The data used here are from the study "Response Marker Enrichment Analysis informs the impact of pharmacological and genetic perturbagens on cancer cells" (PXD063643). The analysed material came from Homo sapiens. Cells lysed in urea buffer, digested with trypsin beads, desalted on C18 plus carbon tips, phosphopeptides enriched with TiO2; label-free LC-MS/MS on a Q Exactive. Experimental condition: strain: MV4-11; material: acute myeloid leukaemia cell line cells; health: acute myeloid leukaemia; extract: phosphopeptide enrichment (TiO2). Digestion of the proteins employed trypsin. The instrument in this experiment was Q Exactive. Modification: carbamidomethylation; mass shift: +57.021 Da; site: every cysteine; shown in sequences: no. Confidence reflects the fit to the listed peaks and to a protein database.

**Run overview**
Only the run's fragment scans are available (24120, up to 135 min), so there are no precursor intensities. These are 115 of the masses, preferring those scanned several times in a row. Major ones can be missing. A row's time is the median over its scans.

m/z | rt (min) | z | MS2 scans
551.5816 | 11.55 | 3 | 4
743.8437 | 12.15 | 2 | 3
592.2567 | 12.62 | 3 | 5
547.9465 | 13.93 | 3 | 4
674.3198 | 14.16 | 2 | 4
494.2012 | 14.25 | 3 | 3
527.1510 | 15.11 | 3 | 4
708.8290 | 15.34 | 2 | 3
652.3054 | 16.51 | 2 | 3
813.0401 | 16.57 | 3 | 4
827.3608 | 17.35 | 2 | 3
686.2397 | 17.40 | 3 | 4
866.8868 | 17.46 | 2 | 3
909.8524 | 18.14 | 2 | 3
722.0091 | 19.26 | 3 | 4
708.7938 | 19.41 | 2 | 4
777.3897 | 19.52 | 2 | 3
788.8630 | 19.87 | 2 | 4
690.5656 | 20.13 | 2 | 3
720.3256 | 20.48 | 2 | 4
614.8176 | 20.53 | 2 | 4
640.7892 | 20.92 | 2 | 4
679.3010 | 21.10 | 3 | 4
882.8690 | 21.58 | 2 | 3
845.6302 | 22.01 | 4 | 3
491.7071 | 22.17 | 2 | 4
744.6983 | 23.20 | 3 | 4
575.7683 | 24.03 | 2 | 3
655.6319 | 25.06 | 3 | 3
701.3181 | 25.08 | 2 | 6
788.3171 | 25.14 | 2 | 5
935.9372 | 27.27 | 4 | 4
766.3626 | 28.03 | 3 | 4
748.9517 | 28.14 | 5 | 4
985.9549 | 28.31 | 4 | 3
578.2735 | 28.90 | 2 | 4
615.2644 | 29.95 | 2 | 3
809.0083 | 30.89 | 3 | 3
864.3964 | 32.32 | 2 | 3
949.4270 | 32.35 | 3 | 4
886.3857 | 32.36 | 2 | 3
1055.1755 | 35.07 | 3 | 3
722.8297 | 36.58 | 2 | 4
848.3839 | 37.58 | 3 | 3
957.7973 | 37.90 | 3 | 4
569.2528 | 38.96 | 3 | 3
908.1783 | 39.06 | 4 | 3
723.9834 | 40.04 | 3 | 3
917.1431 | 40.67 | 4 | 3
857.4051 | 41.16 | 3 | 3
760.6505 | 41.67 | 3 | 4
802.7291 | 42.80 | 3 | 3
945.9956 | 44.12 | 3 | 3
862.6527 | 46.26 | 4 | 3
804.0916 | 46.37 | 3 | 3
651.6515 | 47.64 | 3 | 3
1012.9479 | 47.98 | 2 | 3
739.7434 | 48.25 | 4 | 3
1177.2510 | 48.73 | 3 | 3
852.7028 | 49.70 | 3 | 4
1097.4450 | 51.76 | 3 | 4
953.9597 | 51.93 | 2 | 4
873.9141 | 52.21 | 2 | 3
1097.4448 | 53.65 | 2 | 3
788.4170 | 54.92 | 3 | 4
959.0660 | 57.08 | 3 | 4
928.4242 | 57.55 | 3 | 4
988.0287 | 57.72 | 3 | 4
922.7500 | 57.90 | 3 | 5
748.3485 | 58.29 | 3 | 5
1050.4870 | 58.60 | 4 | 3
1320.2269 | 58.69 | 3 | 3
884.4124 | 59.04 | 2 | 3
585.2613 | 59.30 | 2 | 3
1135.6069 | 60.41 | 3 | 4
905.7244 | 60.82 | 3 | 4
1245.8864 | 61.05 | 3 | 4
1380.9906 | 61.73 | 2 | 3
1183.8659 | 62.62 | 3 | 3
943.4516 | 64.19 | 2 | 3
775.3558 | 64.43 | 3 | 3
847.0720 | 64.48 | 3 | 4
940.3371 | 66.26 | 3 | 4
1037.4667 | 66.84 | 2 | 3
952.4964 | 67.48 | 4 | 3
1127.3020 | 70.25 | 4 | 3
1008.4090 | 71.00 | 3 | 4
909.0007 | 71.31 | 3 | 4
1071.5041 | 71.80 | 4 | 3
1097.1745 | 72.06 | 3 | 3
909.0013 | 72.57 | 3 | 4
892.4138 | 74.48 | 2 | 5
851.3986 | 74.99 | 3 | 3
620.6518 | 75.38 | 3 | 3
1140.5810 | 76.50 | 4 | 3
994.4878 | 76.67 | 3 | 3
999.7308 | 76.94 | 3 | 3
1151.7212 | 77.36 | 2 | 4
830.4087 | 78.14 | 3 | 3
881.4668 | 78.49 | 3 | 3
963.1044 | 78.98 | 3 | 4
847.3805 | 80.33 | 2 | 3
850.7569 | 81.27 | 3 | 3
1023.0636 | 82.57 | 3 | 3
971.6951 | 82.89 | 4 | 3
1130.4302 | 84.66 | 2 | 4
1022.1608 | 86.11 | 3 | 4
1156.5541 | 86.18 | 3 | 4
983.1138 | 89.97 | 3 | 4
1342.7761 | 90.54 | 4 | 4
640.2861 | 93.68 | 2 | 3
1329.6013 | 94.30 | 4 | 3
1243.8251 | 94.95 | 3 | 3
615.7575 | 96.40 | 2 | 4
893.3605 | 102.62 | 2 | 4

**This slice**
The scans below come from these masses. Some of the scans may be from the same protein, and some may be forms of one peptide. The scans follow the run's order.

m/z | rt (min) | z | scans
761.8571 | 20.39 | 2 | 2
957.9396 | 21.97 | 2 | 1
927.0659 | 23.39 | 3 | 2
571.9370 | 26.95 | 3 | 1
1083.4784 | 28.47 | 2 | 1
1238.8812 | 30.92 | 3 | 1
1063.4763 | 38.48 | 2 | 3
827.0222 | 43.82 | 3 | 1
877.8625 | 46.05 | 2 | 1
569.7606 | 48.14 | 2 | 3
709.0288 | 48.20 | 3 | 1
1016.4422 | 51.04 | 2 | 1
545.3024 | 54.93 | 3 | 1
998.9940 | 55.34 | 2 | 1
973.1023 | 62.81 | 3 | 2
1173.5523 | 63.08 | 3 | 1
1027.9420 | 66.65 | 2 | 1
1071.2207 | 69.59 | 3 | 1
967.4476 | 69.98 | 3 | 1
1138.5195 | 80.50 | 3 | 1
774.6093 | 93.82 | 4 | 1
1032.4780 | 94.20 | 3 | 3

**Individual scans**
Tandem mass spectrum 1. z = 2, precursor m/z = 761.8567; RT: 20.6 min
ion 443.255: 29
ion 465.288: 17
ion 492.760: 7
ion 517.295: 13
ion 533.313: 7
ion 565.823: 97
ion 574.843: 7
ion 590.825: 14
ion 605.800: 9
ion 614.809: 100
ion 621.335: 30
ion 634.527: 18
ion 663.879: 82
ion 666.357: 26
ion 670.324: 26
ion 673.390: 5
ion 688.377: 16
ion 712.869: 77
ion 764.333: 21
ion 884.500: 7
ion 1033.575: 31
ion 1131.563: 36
Rank 1: IT[+79.9663]PPAAKPGS[+79.9663]PQAK [good, 90%]
Fragment ions:
m/z 443.255: y4
m/z 517.295: y11-98^2
m/z 533.313: b6-98
m/z 565.823: y12-98^2
m/z 605.800: y12-18^2
m/z 614.809: y12^2
m/z 666.357: y7-98
m/z 712.869: precursor-98^2
m/z 764.333: y7
m/z 1033.575: y11-98
m/z 1131.563: y11

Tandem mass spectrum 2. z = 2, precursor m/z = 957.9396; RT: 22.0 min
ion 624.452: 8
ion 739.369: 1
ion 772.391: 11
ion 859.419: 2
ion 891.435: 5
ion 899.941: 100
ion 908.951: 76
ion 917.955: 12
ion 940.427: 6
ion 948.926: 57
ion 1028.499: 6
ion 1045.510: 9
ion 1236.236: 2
Rank 1: QARPGPQSPGS[+79.9663]PLEEER [speculative, 35%]; QARPGPQS[+79.9663]PGSPLEEER [speculative, 20%]
These differ only in where the modification sits.
Fragment ions under the best match:
m/z 772.391: y6
m/z 908.951: precursor-98^2
m/z 948.926: precursor-18^2
m/z 1045.510: b11-98

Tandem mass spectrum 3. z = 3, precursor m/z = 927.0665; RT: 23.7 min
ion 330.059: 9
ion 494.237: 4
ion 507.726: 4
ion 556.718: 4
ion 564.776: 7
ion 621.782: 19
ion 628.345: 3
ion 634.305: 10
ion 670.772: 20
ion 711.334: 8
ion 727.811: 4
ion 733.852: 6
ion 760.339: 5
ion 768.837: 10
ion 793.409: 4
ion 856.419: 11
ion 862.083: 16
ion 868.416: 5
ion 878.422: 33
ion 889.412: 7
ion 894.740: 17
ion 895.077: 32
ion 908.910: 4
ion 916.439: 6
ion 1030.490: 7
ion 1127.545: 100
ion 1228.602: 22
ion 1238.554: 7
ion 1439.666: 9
Rank 1: S[+79.9663]RSHTS[+79.9663]EGAHLDITPNSGAAGNSAGPK [speculative, 15%]; S[+79.9663]RS[+79.9663]HTSEGAHLDITPNSGAAGNSAGPK [speculative, 15%]; SRS[+79.9663]HTS[+79.9663]EGAHLDITPNSGAAGNSAGPK [speculative, 10%]; S[+79.9663]RSHT[+79.9663]SEGAHLDITPNSGAAGNSAGPK [speculative, 10%]
These differ only in where the modification sits.
Fragment ions under the best match:
m/z 556.718: b10-98^2
m/z 670.772: b12-98^2
m/z 916.439: y11
m/z 1030.490: y12
m/z 1127.545: y13
m/z 1228.602: y14
m/z 1439.666: y16-17

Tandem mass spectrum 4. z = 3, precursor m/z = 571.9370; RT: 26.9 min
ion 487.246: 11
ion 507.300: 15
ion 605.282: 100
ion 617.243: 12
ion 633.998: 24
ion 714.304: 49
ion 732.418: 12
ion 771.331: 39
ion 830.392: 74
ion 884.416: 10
Rank 1: RLS[+79.9663]PAPQLGPSSDAHT [good, 90%]
Fragment ions:
m/z 507.300: b5-98
m/z 605.282: b5
m/z 617.243: y6
m/z 714.304: y7
m/z 732.418: b7-98
m/z 771.331: y8
m/z 830.392: b7
m/z 884.416: y9

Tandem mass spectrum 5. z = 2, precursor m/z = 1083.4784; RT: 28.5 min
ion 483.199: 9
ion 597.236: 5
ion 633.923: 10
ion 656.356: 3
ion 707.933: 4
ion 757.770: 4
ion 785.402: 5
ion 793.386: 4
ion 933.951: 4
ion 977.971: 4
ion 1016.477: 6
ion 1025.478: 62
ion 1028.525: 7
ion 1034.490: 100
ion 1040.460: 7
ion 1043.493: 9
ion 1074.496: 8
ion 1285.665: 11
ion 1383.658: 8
Rank 1: GGSGSHNWGTVKDELTES[+79.9663]PK [fair, 75%]; GGSGSHNWGTVKDELT[+79.9663]ESPK [speculative, 10%]
These differ only in where the modification sits.
Fragment ions under the best match:
m/z 483.199: b6
m/z 597.236: b7
m/z 656.356: y6-98
m/z 785.402: y7-98
m/z 793.386: y14-98^2
m/z 933.951: y17-98^2
m/z 1028.525: y9-98
m/z 1034.490: precursor-98^2
m/z 1040.460: b11
m/z 1285.665: y12-98
m/z 1383.658: y12

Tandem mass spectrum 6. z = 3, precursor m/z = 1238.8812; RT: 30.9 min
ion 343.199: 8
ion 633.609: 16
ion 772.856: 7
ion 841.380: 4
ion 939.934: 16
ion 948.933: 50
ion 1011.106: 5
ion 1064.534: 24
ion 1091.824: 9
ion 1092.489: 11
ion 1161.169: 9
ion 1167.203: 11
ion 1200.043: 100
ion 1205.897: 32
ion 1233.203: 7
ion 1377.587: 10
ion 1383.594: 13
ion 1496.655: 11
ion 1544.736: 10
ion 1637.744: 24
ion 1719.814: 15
Rank 1: RLLGPAPEDDGGHNDHSQPQASQDQDSHTLS[+79.9663]PQV at M+1 [speculative, 30%]; RLLGPAPEDDGGHNDHSQPQASQDQDS[+79.9663]HTLSPQV at M+1 [speculative, 10%]; RLLGPAPEDDGGHNDHSQPQAS[+79.9663]QDQDSHTLSPQV at M+1 [speculative, 5%]; RLLGPAPEDDGGHNDHSQPQASQDQDSHT[+79.9663]LSPQV at M+1 [speculative, 5%]
These differ only in where the modification sits.
Fragment ions under the best match:
m/z 343.199: y3
m/z 772.856: b15^2
m/z 841.380: b16^2
m/z 939.934: b18-18^2
m/z 948.933: b18^2
m/z 1064.534: b10
m/z 1205.897: precursor-98^3
m/z 1383.594: b26^2
m/z 1544.736: b15
m/z 1719.814: y16-98

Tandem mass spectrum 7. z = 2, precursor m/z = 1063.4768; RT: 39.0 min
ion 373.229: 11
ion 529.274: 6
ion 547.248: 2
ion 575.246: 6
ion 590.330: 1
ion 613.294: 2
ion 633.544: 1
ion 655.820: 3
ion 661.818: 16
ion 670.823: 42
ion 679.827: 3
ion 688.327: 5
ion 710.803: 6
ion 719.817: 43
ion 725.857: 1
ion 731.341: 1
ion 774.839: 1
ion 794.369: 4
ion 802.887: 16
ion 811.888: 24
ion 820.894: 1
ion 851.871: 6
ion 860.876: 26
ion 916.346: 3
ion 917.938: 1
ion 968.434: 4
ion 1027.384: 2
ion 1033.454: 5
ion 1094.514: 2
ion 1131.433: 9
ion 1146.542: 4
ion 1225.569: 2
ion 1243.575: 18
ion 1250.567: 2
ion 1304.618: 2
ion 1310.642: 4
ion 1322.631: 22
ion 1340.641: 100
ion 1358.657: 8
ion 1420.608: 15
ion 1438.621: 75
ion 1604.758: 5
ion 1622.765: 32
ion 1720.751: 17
Rank 1: EYIPGQPPLSQSSDSS[+79.9663]PTR [tentative, 60%]; EYIPGQPPLSQSSDS[+79.9663]SPTR [speculative, 15%]; EYIPGQPPLSQSSDSSPT[+79.9663]R [speculative, 10%]
These differ only in where the modification sits.
Fragment ions under the best match:
m/z 529.274: y5-98
m/z 590.330: int(PGQPPL)
m/z 670.823: y13-98^2
m/z 688.327: b6
m/z 710.803: y13-18^2
m/z 719.817: y13^2
m/z 731.341: y7-98
m/z 774.839: y14-18^2
m/z 811.888: y16-98^2
m/z 851.871: y16-18^2
m/z 860.876: y16^2
m/z 916.346: y8
m/z 1027.384: y9-17
m/z 1033.454: y10-98
m/z 1131.433: y10
m/z 1146.542: y11-98
m/z 1243.575: y12-98
m/z 1340.641: y13-98
m/z 1420.608: y13-18
m/z 1438.621: y13
m/z 1622.765: y16-98
m/z 1720.751: y16

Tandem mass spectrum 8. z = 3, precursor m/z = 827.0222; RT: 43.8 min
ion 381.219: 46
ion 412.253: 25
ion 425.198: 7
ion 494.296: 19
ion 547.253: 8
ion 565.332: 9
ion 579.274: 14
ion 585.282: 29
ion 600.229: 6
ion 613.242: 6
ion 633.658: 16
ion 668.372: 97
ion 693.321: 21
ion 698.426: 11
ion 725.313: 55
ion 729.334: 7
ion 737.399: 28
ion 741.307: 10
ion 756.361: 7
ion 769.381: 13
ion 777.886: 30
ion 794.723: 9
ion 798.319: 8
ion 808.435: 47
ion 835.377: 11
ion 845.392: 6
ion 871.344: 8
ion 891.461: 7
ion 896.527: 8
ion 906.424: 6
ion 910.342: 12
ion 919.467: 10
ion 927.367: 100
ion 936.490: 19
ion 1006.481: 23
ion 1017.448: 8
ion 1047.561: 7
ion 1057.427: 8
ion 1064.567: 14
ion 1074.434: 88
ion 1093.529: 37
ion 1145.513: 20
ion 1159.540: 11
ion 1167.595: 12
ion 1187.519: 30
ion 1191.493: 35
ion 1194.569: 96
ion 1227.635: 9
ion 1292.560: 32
Rank 1: MHETNQGEFITSDS[+79.9663]QEALFSK [good, 95%]
Fragment ions:
m/z 381.219: y3
m/z 494.296: y4
m/z 547.253: y10-98^2
m/z 565.332: y5
m/z 613.242: b5
m/z 741.307: b6
m/z 798.319: b7
m/z 891.461: y8-98
m/z 910.342: b8-17
m/z 927.367: b8
m/z 1006.481: y9-98
m/z 1074.434: b9
m/z 1093.529: y10-98
m/z 1187.519: b10
m/z 1191.493: y10
m/z 1194.569: y11-98
m/z 1292.560: y11

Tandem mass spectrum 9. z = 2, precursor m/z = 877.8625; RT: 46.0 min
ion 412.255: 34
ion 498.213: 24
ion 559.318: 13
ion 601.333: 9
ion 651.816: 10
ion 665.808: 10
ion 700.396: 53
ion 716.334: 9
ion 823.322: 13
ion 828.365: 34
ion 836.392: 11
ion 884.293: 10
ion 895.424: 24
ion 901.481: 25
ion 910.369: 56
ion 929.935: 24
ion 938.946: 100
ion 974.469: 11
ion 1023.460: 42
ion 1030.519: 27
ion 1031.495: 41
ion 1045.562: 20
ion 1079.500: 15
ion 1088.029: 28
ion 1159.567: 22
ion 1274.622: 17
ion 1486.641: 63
Rank 1: T[+79.9663]PSDDEEDNLFAPPK [fair, 65%]; TPS[+79.9663]DDEEDNLFAPPK [speculative, 20%]
These differ only in where the modification sits.
Fragment ions under the best match:
m/z 412.255: y4
m/z 559.318: y5
m/z 901.481: y8
m/z 1030.519: y9
m/z 1159.567: y10

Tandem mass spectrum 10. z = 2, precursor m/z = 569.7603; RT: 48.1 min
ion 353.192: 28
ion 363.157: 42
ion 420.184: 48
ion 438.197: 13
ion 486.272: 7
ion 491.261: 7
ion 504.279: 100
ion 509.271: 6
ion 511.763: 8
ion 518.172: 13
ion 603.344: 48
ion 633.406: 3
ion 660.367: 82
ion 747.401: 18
Rank 1: [-17.0265]-QLS[+79.9663]SGVSEIR [good, 85%]
Fragment ions:
m/z 438.197: b5-98
m/z 486.272: y4-18
m/z 504.279: y4
m/z 518.172: b5-18
m/z 603.344: y5
m/z 660.367: y6
m/z 747.401: y7

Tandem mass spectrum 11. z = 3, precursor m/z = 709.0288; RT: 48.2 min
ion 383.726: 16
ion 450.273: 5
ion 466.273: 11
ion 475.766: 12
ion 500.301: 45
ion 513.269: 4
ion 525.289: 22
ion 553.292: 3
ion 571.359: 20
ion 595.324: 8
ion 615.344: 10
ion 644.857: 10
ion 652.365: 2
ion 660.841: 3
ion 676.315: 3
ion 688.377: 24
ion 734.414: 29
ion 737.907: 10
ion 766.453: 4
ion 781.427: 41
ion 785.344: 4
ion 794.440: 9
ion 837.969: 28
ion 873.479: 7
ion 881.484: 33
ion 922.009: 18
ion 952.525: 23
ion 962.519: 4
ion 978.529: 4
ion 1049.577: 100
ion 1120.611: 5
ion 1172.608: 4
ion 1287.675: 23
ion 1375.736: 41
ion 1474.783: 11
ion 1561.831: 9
Rank 1: PSPAISVSVS[+79.9663]APAFYAPQKK [firm, 98%]
Fragment ions:
m/z 466.273: b5
m/z 525.289: y9^2
m/z 553.292: b6
m/z 571.359: y5
m/z 595.324: y11-98^2
m/z 644.857: y12-98^2
m/z 652.365: b7
m/z 688.377: y13-98^2
m/z 734.414: y6
m/z 737.907: y14-98^2
m/z 781.427: y15-98^2
m/z 837.969: y16-98^2
m/z 873.479: y17-98^2
m/z 881.484: y7
m/z 922.009: y18-98^2
m/z 952.525: y8
m/z 978.529: b11-98
m/z 1049.577: y9
m/z 1120.611: y10
m/z 1375.736: y13-98
m/z 1474.783: y14-98
m/z 1561.831: y15-98

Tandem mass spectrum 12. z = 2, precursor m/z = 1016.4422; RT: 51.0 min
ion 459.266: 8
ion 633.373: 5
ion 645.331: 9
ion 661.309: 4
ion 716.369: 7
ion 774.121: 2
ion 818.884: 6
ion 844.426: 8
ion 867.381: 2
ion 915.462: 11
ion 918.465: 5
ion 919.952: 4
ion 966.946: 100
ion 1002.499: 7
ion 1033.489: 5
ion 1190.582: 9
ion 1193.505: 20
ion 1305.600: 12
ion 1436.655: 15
Rank 1: S[+79.9663]LDSLDKCDMQILEER [fair, 80%]; SLDS[+79.9663]LDKCDMQILEER [speculative, 5%]
These differ only in where the modification sits.
Fragment ions under the best match:
m/z 661.309: y10^2
m/z 818.884: y13^2
m/z 867.381: y14-18^2
m/z 918.465: y7
m/z 1033.489: y8
m/z 1193.505: y9
m/z 1436.655: y11

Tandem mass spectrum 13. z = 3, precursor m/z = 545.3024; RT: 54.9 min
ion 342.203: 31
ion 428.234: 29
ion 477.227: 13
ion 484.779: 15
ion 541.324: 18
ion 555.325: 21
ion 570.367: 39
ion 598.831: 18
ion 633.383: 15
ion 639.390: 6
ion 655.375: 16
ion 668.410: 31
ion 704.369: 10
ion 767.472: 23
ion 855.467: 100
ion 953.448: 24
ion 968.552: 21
Rank 1: LSKTGVPDGIMQFIK [tentative, 60%]
Fragment ions:
m/z 428.234: b9^2
m/z 484.779: b10^2
m/z 855.467: b9
m/z 968.552: b10

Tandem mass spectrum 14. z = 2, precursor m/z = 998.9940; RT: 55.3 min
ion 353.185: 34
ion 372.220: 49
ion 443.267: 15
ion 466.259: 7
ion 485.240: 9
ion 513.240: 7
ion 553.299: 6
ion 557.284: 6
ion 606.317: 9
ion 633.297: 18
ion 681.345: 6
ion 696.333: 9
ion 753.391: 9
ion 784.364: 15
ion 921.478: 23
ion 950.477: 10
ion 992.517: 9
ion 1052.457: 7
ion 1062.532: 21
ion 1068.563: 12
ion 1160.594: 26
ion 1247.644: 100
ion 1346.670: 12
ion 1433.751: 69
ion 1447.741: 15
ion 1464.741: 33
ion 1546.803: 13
Against scan 11, this peptide measures about 128.09 Da lighter. Shared peaks include scan 11's b6. Moved by the same mass: that scan's y5 to 443.267 (y4 here), y6 to 606.317 (y5 here), y7 to 753.391 (y6 here), y9 to 921.478 (y8 here), y10 to 992.517 (y9 here).
Rank 1: PSPAISVSVS[+79.9663]APAFYAPQK [fair, 75%]; PSPAISVS[+79.9663]VSAPAFYAPQK [speculative, 25%]
These differ only in where the modification sits.
Fragment ions under the best match:
m/z 353.185: b4
m/z 372.220: y3
m/z 443.267: y4
m/z 466.259: b5
m/z 553.299: b6
m/z 606.317: y5
m/z 753.391: y6
m/z 921.478: y8
m/z 950.477: y18^2
m/z 992.517: y9
m/z 1160.594: y11-98
m/z 1247.644: y12-98
m/z 1433.751: y14-98
m/z 1546.803: y15-98

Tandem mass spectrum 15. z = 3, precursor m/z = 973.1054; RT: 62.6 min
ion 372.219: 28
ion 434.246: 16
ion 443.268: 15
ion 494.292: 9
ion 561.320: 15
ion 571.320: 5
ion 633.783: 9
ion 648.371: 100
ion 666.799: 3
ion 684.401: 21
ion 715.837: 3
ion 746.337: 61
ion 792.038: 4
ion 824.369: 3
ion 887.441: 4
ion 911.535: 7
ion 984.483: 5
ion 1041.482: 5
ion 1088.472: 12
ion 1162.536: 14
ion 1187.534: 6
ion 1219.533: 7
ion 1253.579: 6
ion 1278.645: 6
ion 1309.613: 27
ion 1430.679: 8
Rank 1: TVLS[+79.9663]LFDEEEDKM[+15.9949]EDQNIIQAPQK at M+1 [good, 85%]; T[+79.9663]VLSLFDEEEDKM[+15.9949]EDQNIIQAPQK at M+1 [speculative, 5%]
These differ only in where the modification sits.
Fragment ions under the best match:
m/z 372.219: y3
m/z 443.268: y4
m/z 571.320: y5
m/z 684.401: y6
m/z 715.837: y12^2
m/z 887.441: b8-98
m/z 911.535: y8
m/z 1088.472: y18^2
m/z 1309.613: y22-98^2
m/z 1430.679: y12

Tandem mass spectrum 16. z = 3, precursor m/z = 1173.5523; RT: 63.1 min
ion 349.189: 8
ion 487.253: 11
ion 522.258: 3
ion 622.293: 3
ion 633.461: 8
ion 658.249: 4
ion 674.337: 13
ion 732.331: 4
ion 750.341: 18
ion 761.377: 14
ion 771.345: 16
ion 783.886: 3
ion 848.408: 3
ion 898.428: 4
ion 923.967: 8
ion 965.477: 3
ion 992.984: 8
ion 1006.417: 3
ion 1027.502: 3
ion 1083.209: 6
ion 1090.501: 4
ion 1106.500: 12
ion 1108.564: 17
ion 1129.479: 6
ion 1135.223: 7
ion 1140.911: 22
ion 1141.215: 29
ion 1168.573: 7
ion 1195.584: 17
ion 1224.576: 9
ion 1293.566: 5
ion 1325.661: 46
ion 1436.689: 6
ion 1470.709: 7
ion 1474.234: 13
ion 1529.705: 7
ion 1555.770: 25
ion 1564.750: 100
Rank 1: SS[+79.9663]HYGGSLPNVNQIGSGLAEFQSPLHSPLDSSR [speculative, 35%]; S[+79.9663]SHYGGSLPNVNQIGSGLAEFQSPLHSPLDSSR [speculative, 30%]; SSHYGGS[+79.9663]LPNVNQIGSGLAEFQSPLHSPLDSSR [speculative, 20%]
These differ only in where the modification sits.
Fragment ions under the best match:
m/z 349.189: y3
m/z 658.249: b7-98
m/z 674.337: y6
m/z 761.377: y7
m/z 771.345: b8-98
m/z 898.428: y8
m/z 992.984: y19^2
m/z 1108.564: y10
m/z 1140.911: precursor-98^3
m/z 1195.584: y11
m/z 1325.661: y25^2
m/z 1436.689: b14-98
m/z 1470.709: y13
m/z 1474.234: y29-17^2
m/z 1555.770: y30-17^2

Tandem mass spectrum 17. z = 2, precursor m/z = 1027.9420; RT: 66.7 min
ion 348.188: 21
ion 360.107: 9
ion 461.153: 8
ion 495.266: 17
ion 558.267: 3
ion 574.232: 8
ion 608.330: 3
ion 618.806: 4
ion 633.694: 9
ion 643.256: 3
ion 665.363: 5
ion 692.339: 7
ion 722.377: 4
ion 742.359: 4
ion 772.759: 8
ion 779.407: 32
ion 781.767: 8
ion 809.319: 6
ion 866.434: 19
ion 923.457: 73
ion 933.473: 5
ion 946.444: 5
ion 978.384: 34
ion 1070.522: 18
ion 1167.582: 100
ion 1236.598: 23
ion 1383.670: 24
Rank 1: LTDEDFS[+79.9663]PFGSGGGLFSGGK [firm, 99%]
Fragment ions:
m/z 348.188: y4
m/z 461.153: int(TDED)
m/z 495.266: y5
m/z 574.232: b5
m/z 608.330: y6
m/z 618.806: y14-98^2
m/z 665.363: y7
m/z 692.339: y15-98^2
m/z 722.377: y8
m/z 779.407: y9
m/z 866.434: y10
m/z 923.457: y11
m/z 1070.522: y12
m/z 1167.582: y13
m/z 1236.598: y14-98
m/z 1383.670: y15-98

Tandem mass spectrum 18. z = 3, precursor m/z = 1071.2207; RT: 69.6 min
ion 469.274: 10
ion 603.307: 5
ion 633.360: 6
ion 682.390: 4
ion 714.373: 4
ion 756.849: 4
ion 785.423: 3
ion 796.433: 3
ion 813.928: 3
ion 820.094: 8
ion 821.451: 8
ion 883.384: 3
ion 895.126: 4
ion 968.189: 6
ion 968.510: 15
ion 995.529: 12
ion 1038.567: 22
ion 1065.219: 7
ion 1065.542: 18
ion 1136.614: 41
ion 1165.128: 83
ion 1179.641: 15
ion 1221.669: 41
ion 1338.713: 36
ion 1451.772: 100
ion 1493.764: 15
Rank 1: KT[+79.9663]PESFLGPNAALVDLDSLVSRPGPTPPGAK [good, 85%]
Fragment ions:
m/z 469.274: y5
m/z 682.390: y14^2
m/z 785.423: b7-98
m/z 796.433: y16^2
m/z 821.451: y9
m/z 883.384: b7
m/z 1038.567: precursor-98^3
m/z 1065.219: precursor-18^3
m/z 1065.542: precursor-17^3
m/z 1136.614: y23^2
m/z 1165.128: y24^2
m/z 1221.669: y25^2
m/z 1338.713: y27^2
m/z 1451.772: y29^2

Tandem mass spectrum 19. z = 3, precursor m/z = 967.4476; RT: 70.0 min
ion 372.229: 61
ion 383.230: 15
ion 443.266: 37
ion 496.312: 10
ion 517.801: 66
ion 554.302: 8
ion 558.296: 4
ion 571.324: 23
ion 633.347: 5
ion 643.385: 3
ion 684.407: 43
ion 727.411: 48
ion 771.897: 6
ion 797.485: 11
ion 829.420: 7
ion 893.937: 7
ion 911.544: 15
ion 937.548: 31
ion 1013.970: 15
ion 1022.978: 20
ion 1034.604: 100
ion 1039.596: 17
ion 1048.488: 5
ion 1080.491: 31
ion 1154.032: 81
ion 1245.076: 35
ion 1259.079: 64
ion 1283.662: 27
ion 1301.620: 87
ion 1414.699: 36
Rank 1: TVLS[+79.9663]LFDEEEDKMEDQNIIQAPQK [good, 95%]
Fragment ions:
m/z 372.229: y3
m/z 383.230: b4-98
m/z 443.266: y4
m/z 496.312: b5-98
m/z 554.302: y5-17
m/z 571.324: y5
m/z 643.385: b6-98
m/z 684.407: y6
m/z 771.897: y13^2
m/z 797.485: y7
m/z 829.420: y14^2
m/z 893.937: y15^2
m/z 911.544: y8
m/z 1013.970: y17-18^2
m/z 1022.978: y17^2
m/z 1039.596: y9
m/z 1080.491: y18^2
m/z 1154.032: y19^2
m/z 1245.076: y21-98^2
m/z 1283.662: y11
m/z 1301.620: y22-98^2
m/z 1414.699: y12

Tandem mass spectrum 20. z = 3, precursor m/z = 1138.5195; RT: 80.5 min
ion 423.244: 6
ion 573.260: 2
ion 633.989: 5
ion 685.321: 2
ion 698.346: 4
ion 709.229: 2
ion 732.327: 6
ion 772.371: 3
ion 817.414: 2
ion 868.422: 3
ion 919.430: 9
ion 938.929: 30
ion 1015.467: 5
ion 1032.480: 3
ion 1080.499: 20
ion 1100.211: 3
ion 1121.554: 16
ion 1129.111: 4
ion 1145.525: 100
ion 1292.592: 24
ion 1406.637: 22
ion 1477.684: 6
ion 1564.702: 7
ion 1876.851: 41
Rank 1: unknown

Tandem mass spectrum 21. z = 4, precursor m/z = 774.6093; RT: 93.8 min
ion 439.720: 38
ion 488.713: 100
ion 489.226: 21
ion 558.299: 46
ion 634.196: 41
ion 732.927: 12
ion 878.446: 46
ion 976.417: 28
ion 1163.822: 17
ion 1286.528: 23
Rank 1: [+42.0106]-AAAITDMADLEELSRLS[+79.9663]PLPPGS[+79.9663]PGSAAR [speculative, 30%]; [+42.0106]-AAAIT[+79.9663]DMADLEELSRLSPLPPGS[+79.9663]PGSAAR [speculative, 20%]; [+42.0106]-AAAITDMADLEELS[+79.9663]RLSPLPPGS[+79.9663]PGSAAR [speculative, 5%]
These differ only in where the modification sits.
Fragment ions under the best match:
m/z 439.720: y10-98^2
m/z 488.713: y10^2
m/z 558.299: y6
m/z 878.446: y10-98
m/z 976.417: y10

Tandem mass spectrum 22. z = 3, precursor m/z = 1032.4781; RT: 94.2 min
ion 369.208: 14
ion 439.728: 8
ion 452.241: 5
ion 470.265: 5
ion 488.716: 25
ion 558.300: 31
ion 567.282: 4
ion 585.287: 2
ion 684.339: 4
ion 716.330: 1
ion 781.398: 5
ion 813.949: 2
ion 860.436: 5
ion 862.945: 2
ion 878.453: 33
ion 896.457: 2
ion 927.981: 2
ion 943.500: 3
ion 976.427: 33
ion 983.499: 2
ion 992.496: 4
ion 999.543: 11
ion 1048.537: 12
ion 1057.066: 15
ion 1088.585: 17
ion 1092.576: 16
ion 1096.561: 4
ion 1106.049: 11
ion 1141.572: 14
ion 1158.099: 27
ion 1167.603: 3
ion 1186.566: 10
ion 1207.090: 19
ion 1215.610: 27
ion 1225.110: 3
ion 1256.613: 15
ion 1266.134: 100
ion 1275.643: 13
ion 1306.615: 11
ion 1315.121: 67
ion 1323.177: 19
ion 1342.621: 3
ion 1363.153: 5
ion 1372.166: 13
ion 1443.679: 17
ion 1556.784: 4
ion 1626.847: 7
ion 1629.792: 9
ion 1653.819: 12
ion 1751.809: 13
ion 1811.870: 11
Rank 1: [+42.0106]-AAAITDMADLEELSRLS[+79.9663]PLPPGS[+79.9663]PGSAAR [fair, 80%]; [+42.0106]-AAAITDMADLEELS[+79.9663]RLSPLPPGS[+79.9663]PGSAAR [speculative, 10%]
These differ only in where the modification sits.
Fragment ions under the best match:
m/z 369.208: b4
m/z 439.728: y10-98^2
m/z 470.265: b5
m/z 488.716: y10^2
m/z 558.300: y6
m/z 567.282: b6-18
m/z 585.287: b6
m/z 684.339: y8-98
m/z 716.330: b7
m/z 781.398: y9-98
m/z 878.453: y10-98
m/z 976.427: y10
m/z 1048.537: y20-98^2
m/z 1088.585: y12-98
m/z 1106.049: y21-98^2
m/z 1141.572: y22-98^2
m/z 1186.566: y12
m/z 1207.090: y23-98^2
m/z 1315.121: y25-98^2
m/z 1629.792: b15
m/z 1811.870: b17-98

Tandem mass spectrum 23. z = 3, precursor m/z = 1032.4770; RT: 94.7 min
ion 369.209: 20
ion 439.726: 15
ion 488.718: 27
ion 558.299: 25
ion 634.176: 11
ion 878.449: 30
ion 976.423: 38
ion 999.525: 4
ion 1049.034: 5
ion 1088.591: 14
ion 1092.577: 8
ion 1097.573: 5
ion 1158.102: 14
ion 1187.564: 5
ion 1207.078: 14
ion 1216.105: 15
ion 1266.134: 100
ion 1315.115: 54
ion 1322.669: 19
Rank 1: [+42.0106]-AAAITDMADLEELSRLS[+79.9663]PLPPGS[+79.9663]PGSAAR [tentative, 50%]; [+42.0106]-AAAITDMADLEELS[+79.9663]RLSPLPPGS[+79.9663]PGSAAR [speculative, 10%]
These differ only in where the modification sits.
Fragment ions under the best match:
m/z 369.209: b4
m/z 439.726: y10-98^2
m/z 488.718: y10^2
m/z 558.299: y6
m/z 878.449: y10-98
m/z 976.423: y10
m/z 1088.591: y12-98
m/z 1207.078: y23-98^2
m/z 1315.115: y25-98^2

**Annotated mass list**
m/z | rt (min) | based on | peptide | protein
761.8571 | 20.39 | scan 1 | IT[+79.9663]PPAAKPGS[+79.9663]PQAK | NUP214
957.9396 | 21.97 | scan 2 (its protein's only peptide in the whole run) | QARPGPQSPGS[+79.9663]PLEEER (only a guess) | NCF1B (or a close relative), if the peptide is right (rests on one peptide)
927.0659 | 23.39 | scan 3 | S[+79.9663]RSHTS[+79.9663]EGAHLDITPNSGAAGNSAGPK (only a guess) | NDRG1, if the peptide is right
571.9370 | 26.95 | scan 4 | RLS[+79.9663]PAPQLGPSSDAHT | SUN2
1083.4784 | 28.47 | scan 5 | GGSGSHNWGTVKDELTES[+79.9663]PK (site uncertain) | SERBP1
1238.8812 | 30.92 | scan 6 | RLLGPAPEDDGGHNDHSQPQASQDQDSHTLS[+79.9663]PQV at M+1 (only a guess) | ZNF592, if the peptide is right
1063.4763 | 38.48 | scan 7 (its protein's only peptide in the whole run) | EYIPGQPPLSQSSDSS[+79.9663]PTR (site uncertain) | EPRS1 (rests on one peptide)
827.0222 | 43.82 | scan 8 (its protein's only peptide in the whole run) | MHETNQGEFITSDS[+79.9663]QEALFSK | MYSM1 (rests on one peptide)
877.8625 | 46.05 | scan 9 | T[+79.9663]PSDDEEDNLFAPPK (site uncertain) | WASHC2A (or a close relative)
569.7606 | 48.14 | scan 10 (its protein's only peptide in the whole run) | [-17.0265]-QLS[+79.9663]SGVSEIR | HSPB1 (rests on one peptide)
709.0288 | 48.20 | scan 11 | PSPAISVSVS[+79.9663]APAFYAPQKK | ZYX
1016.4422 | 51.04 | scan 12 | S[+79.9663]LDSLDKCDMQILEER (site uncertain) | FRY
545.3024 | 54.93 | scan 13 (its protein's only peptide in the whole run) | LSKTGVPDGIMQFIK (uncertain) | ERCC3, if the peptide is right (rests on one peptide)
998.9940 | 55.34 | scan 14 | PSPAISVSVS[+79.9663]APAFYAPQK (site uncertain) | ZYX
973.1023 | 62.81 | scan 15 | TVLS[+79.9663]LFDEEEDKM[+15.9949]EDQNIIQAPQK at M+1 (site uncertain) | WASHC2A (or a close relative)
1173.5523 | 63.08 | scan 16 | SS[+79.9663]HYGGSLPNVNQIGSGLAEFQSPLHSPLDSSR (site uncertain) | CRTC2
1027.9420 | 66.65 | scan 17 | LTDEDFS[+79.9663]PFGSGGGLFSGGK | WASHC2A (or a close relative)
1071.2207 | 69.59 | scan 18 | KT[+79.9663]PESFLGPNAALVDLDSLVSRPGPTPPGAK | EPN1
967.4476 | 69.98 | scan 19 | TVLS[+79.9663]LFDEEEDKMEDQNIIQAPQK | WASHC2A (or a close relative)
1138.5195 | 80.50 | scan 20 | unknown | -
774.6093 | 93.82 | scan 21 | [+42.0106]-AAAITDMADLEELSRLS[+79.9663]PLPPGS[+79.9663]PGSAAR (only a guess) | AEBP2, if the peptide is right
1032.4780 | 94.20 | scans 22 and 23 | [+42.0106]-AAAITDMADLEELSRLS[+79.9663]PLPPGS[+79.9663]PGSAAR (site uncertain) | AEBP2

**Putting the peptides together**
- Scans 9, 15, 17 and 19: 3 peptides of WASH complex subunit 2A (WASHC2A, Q641Q2). These scans cover residues 331-365 and 799-822 of its 1341 residues. Each could also come from a close relative.
- Scans 11 and 14: 2 peptides of Zyxin (ZYX, Q15942). These scans cover residues 6-25 of its 572 residues.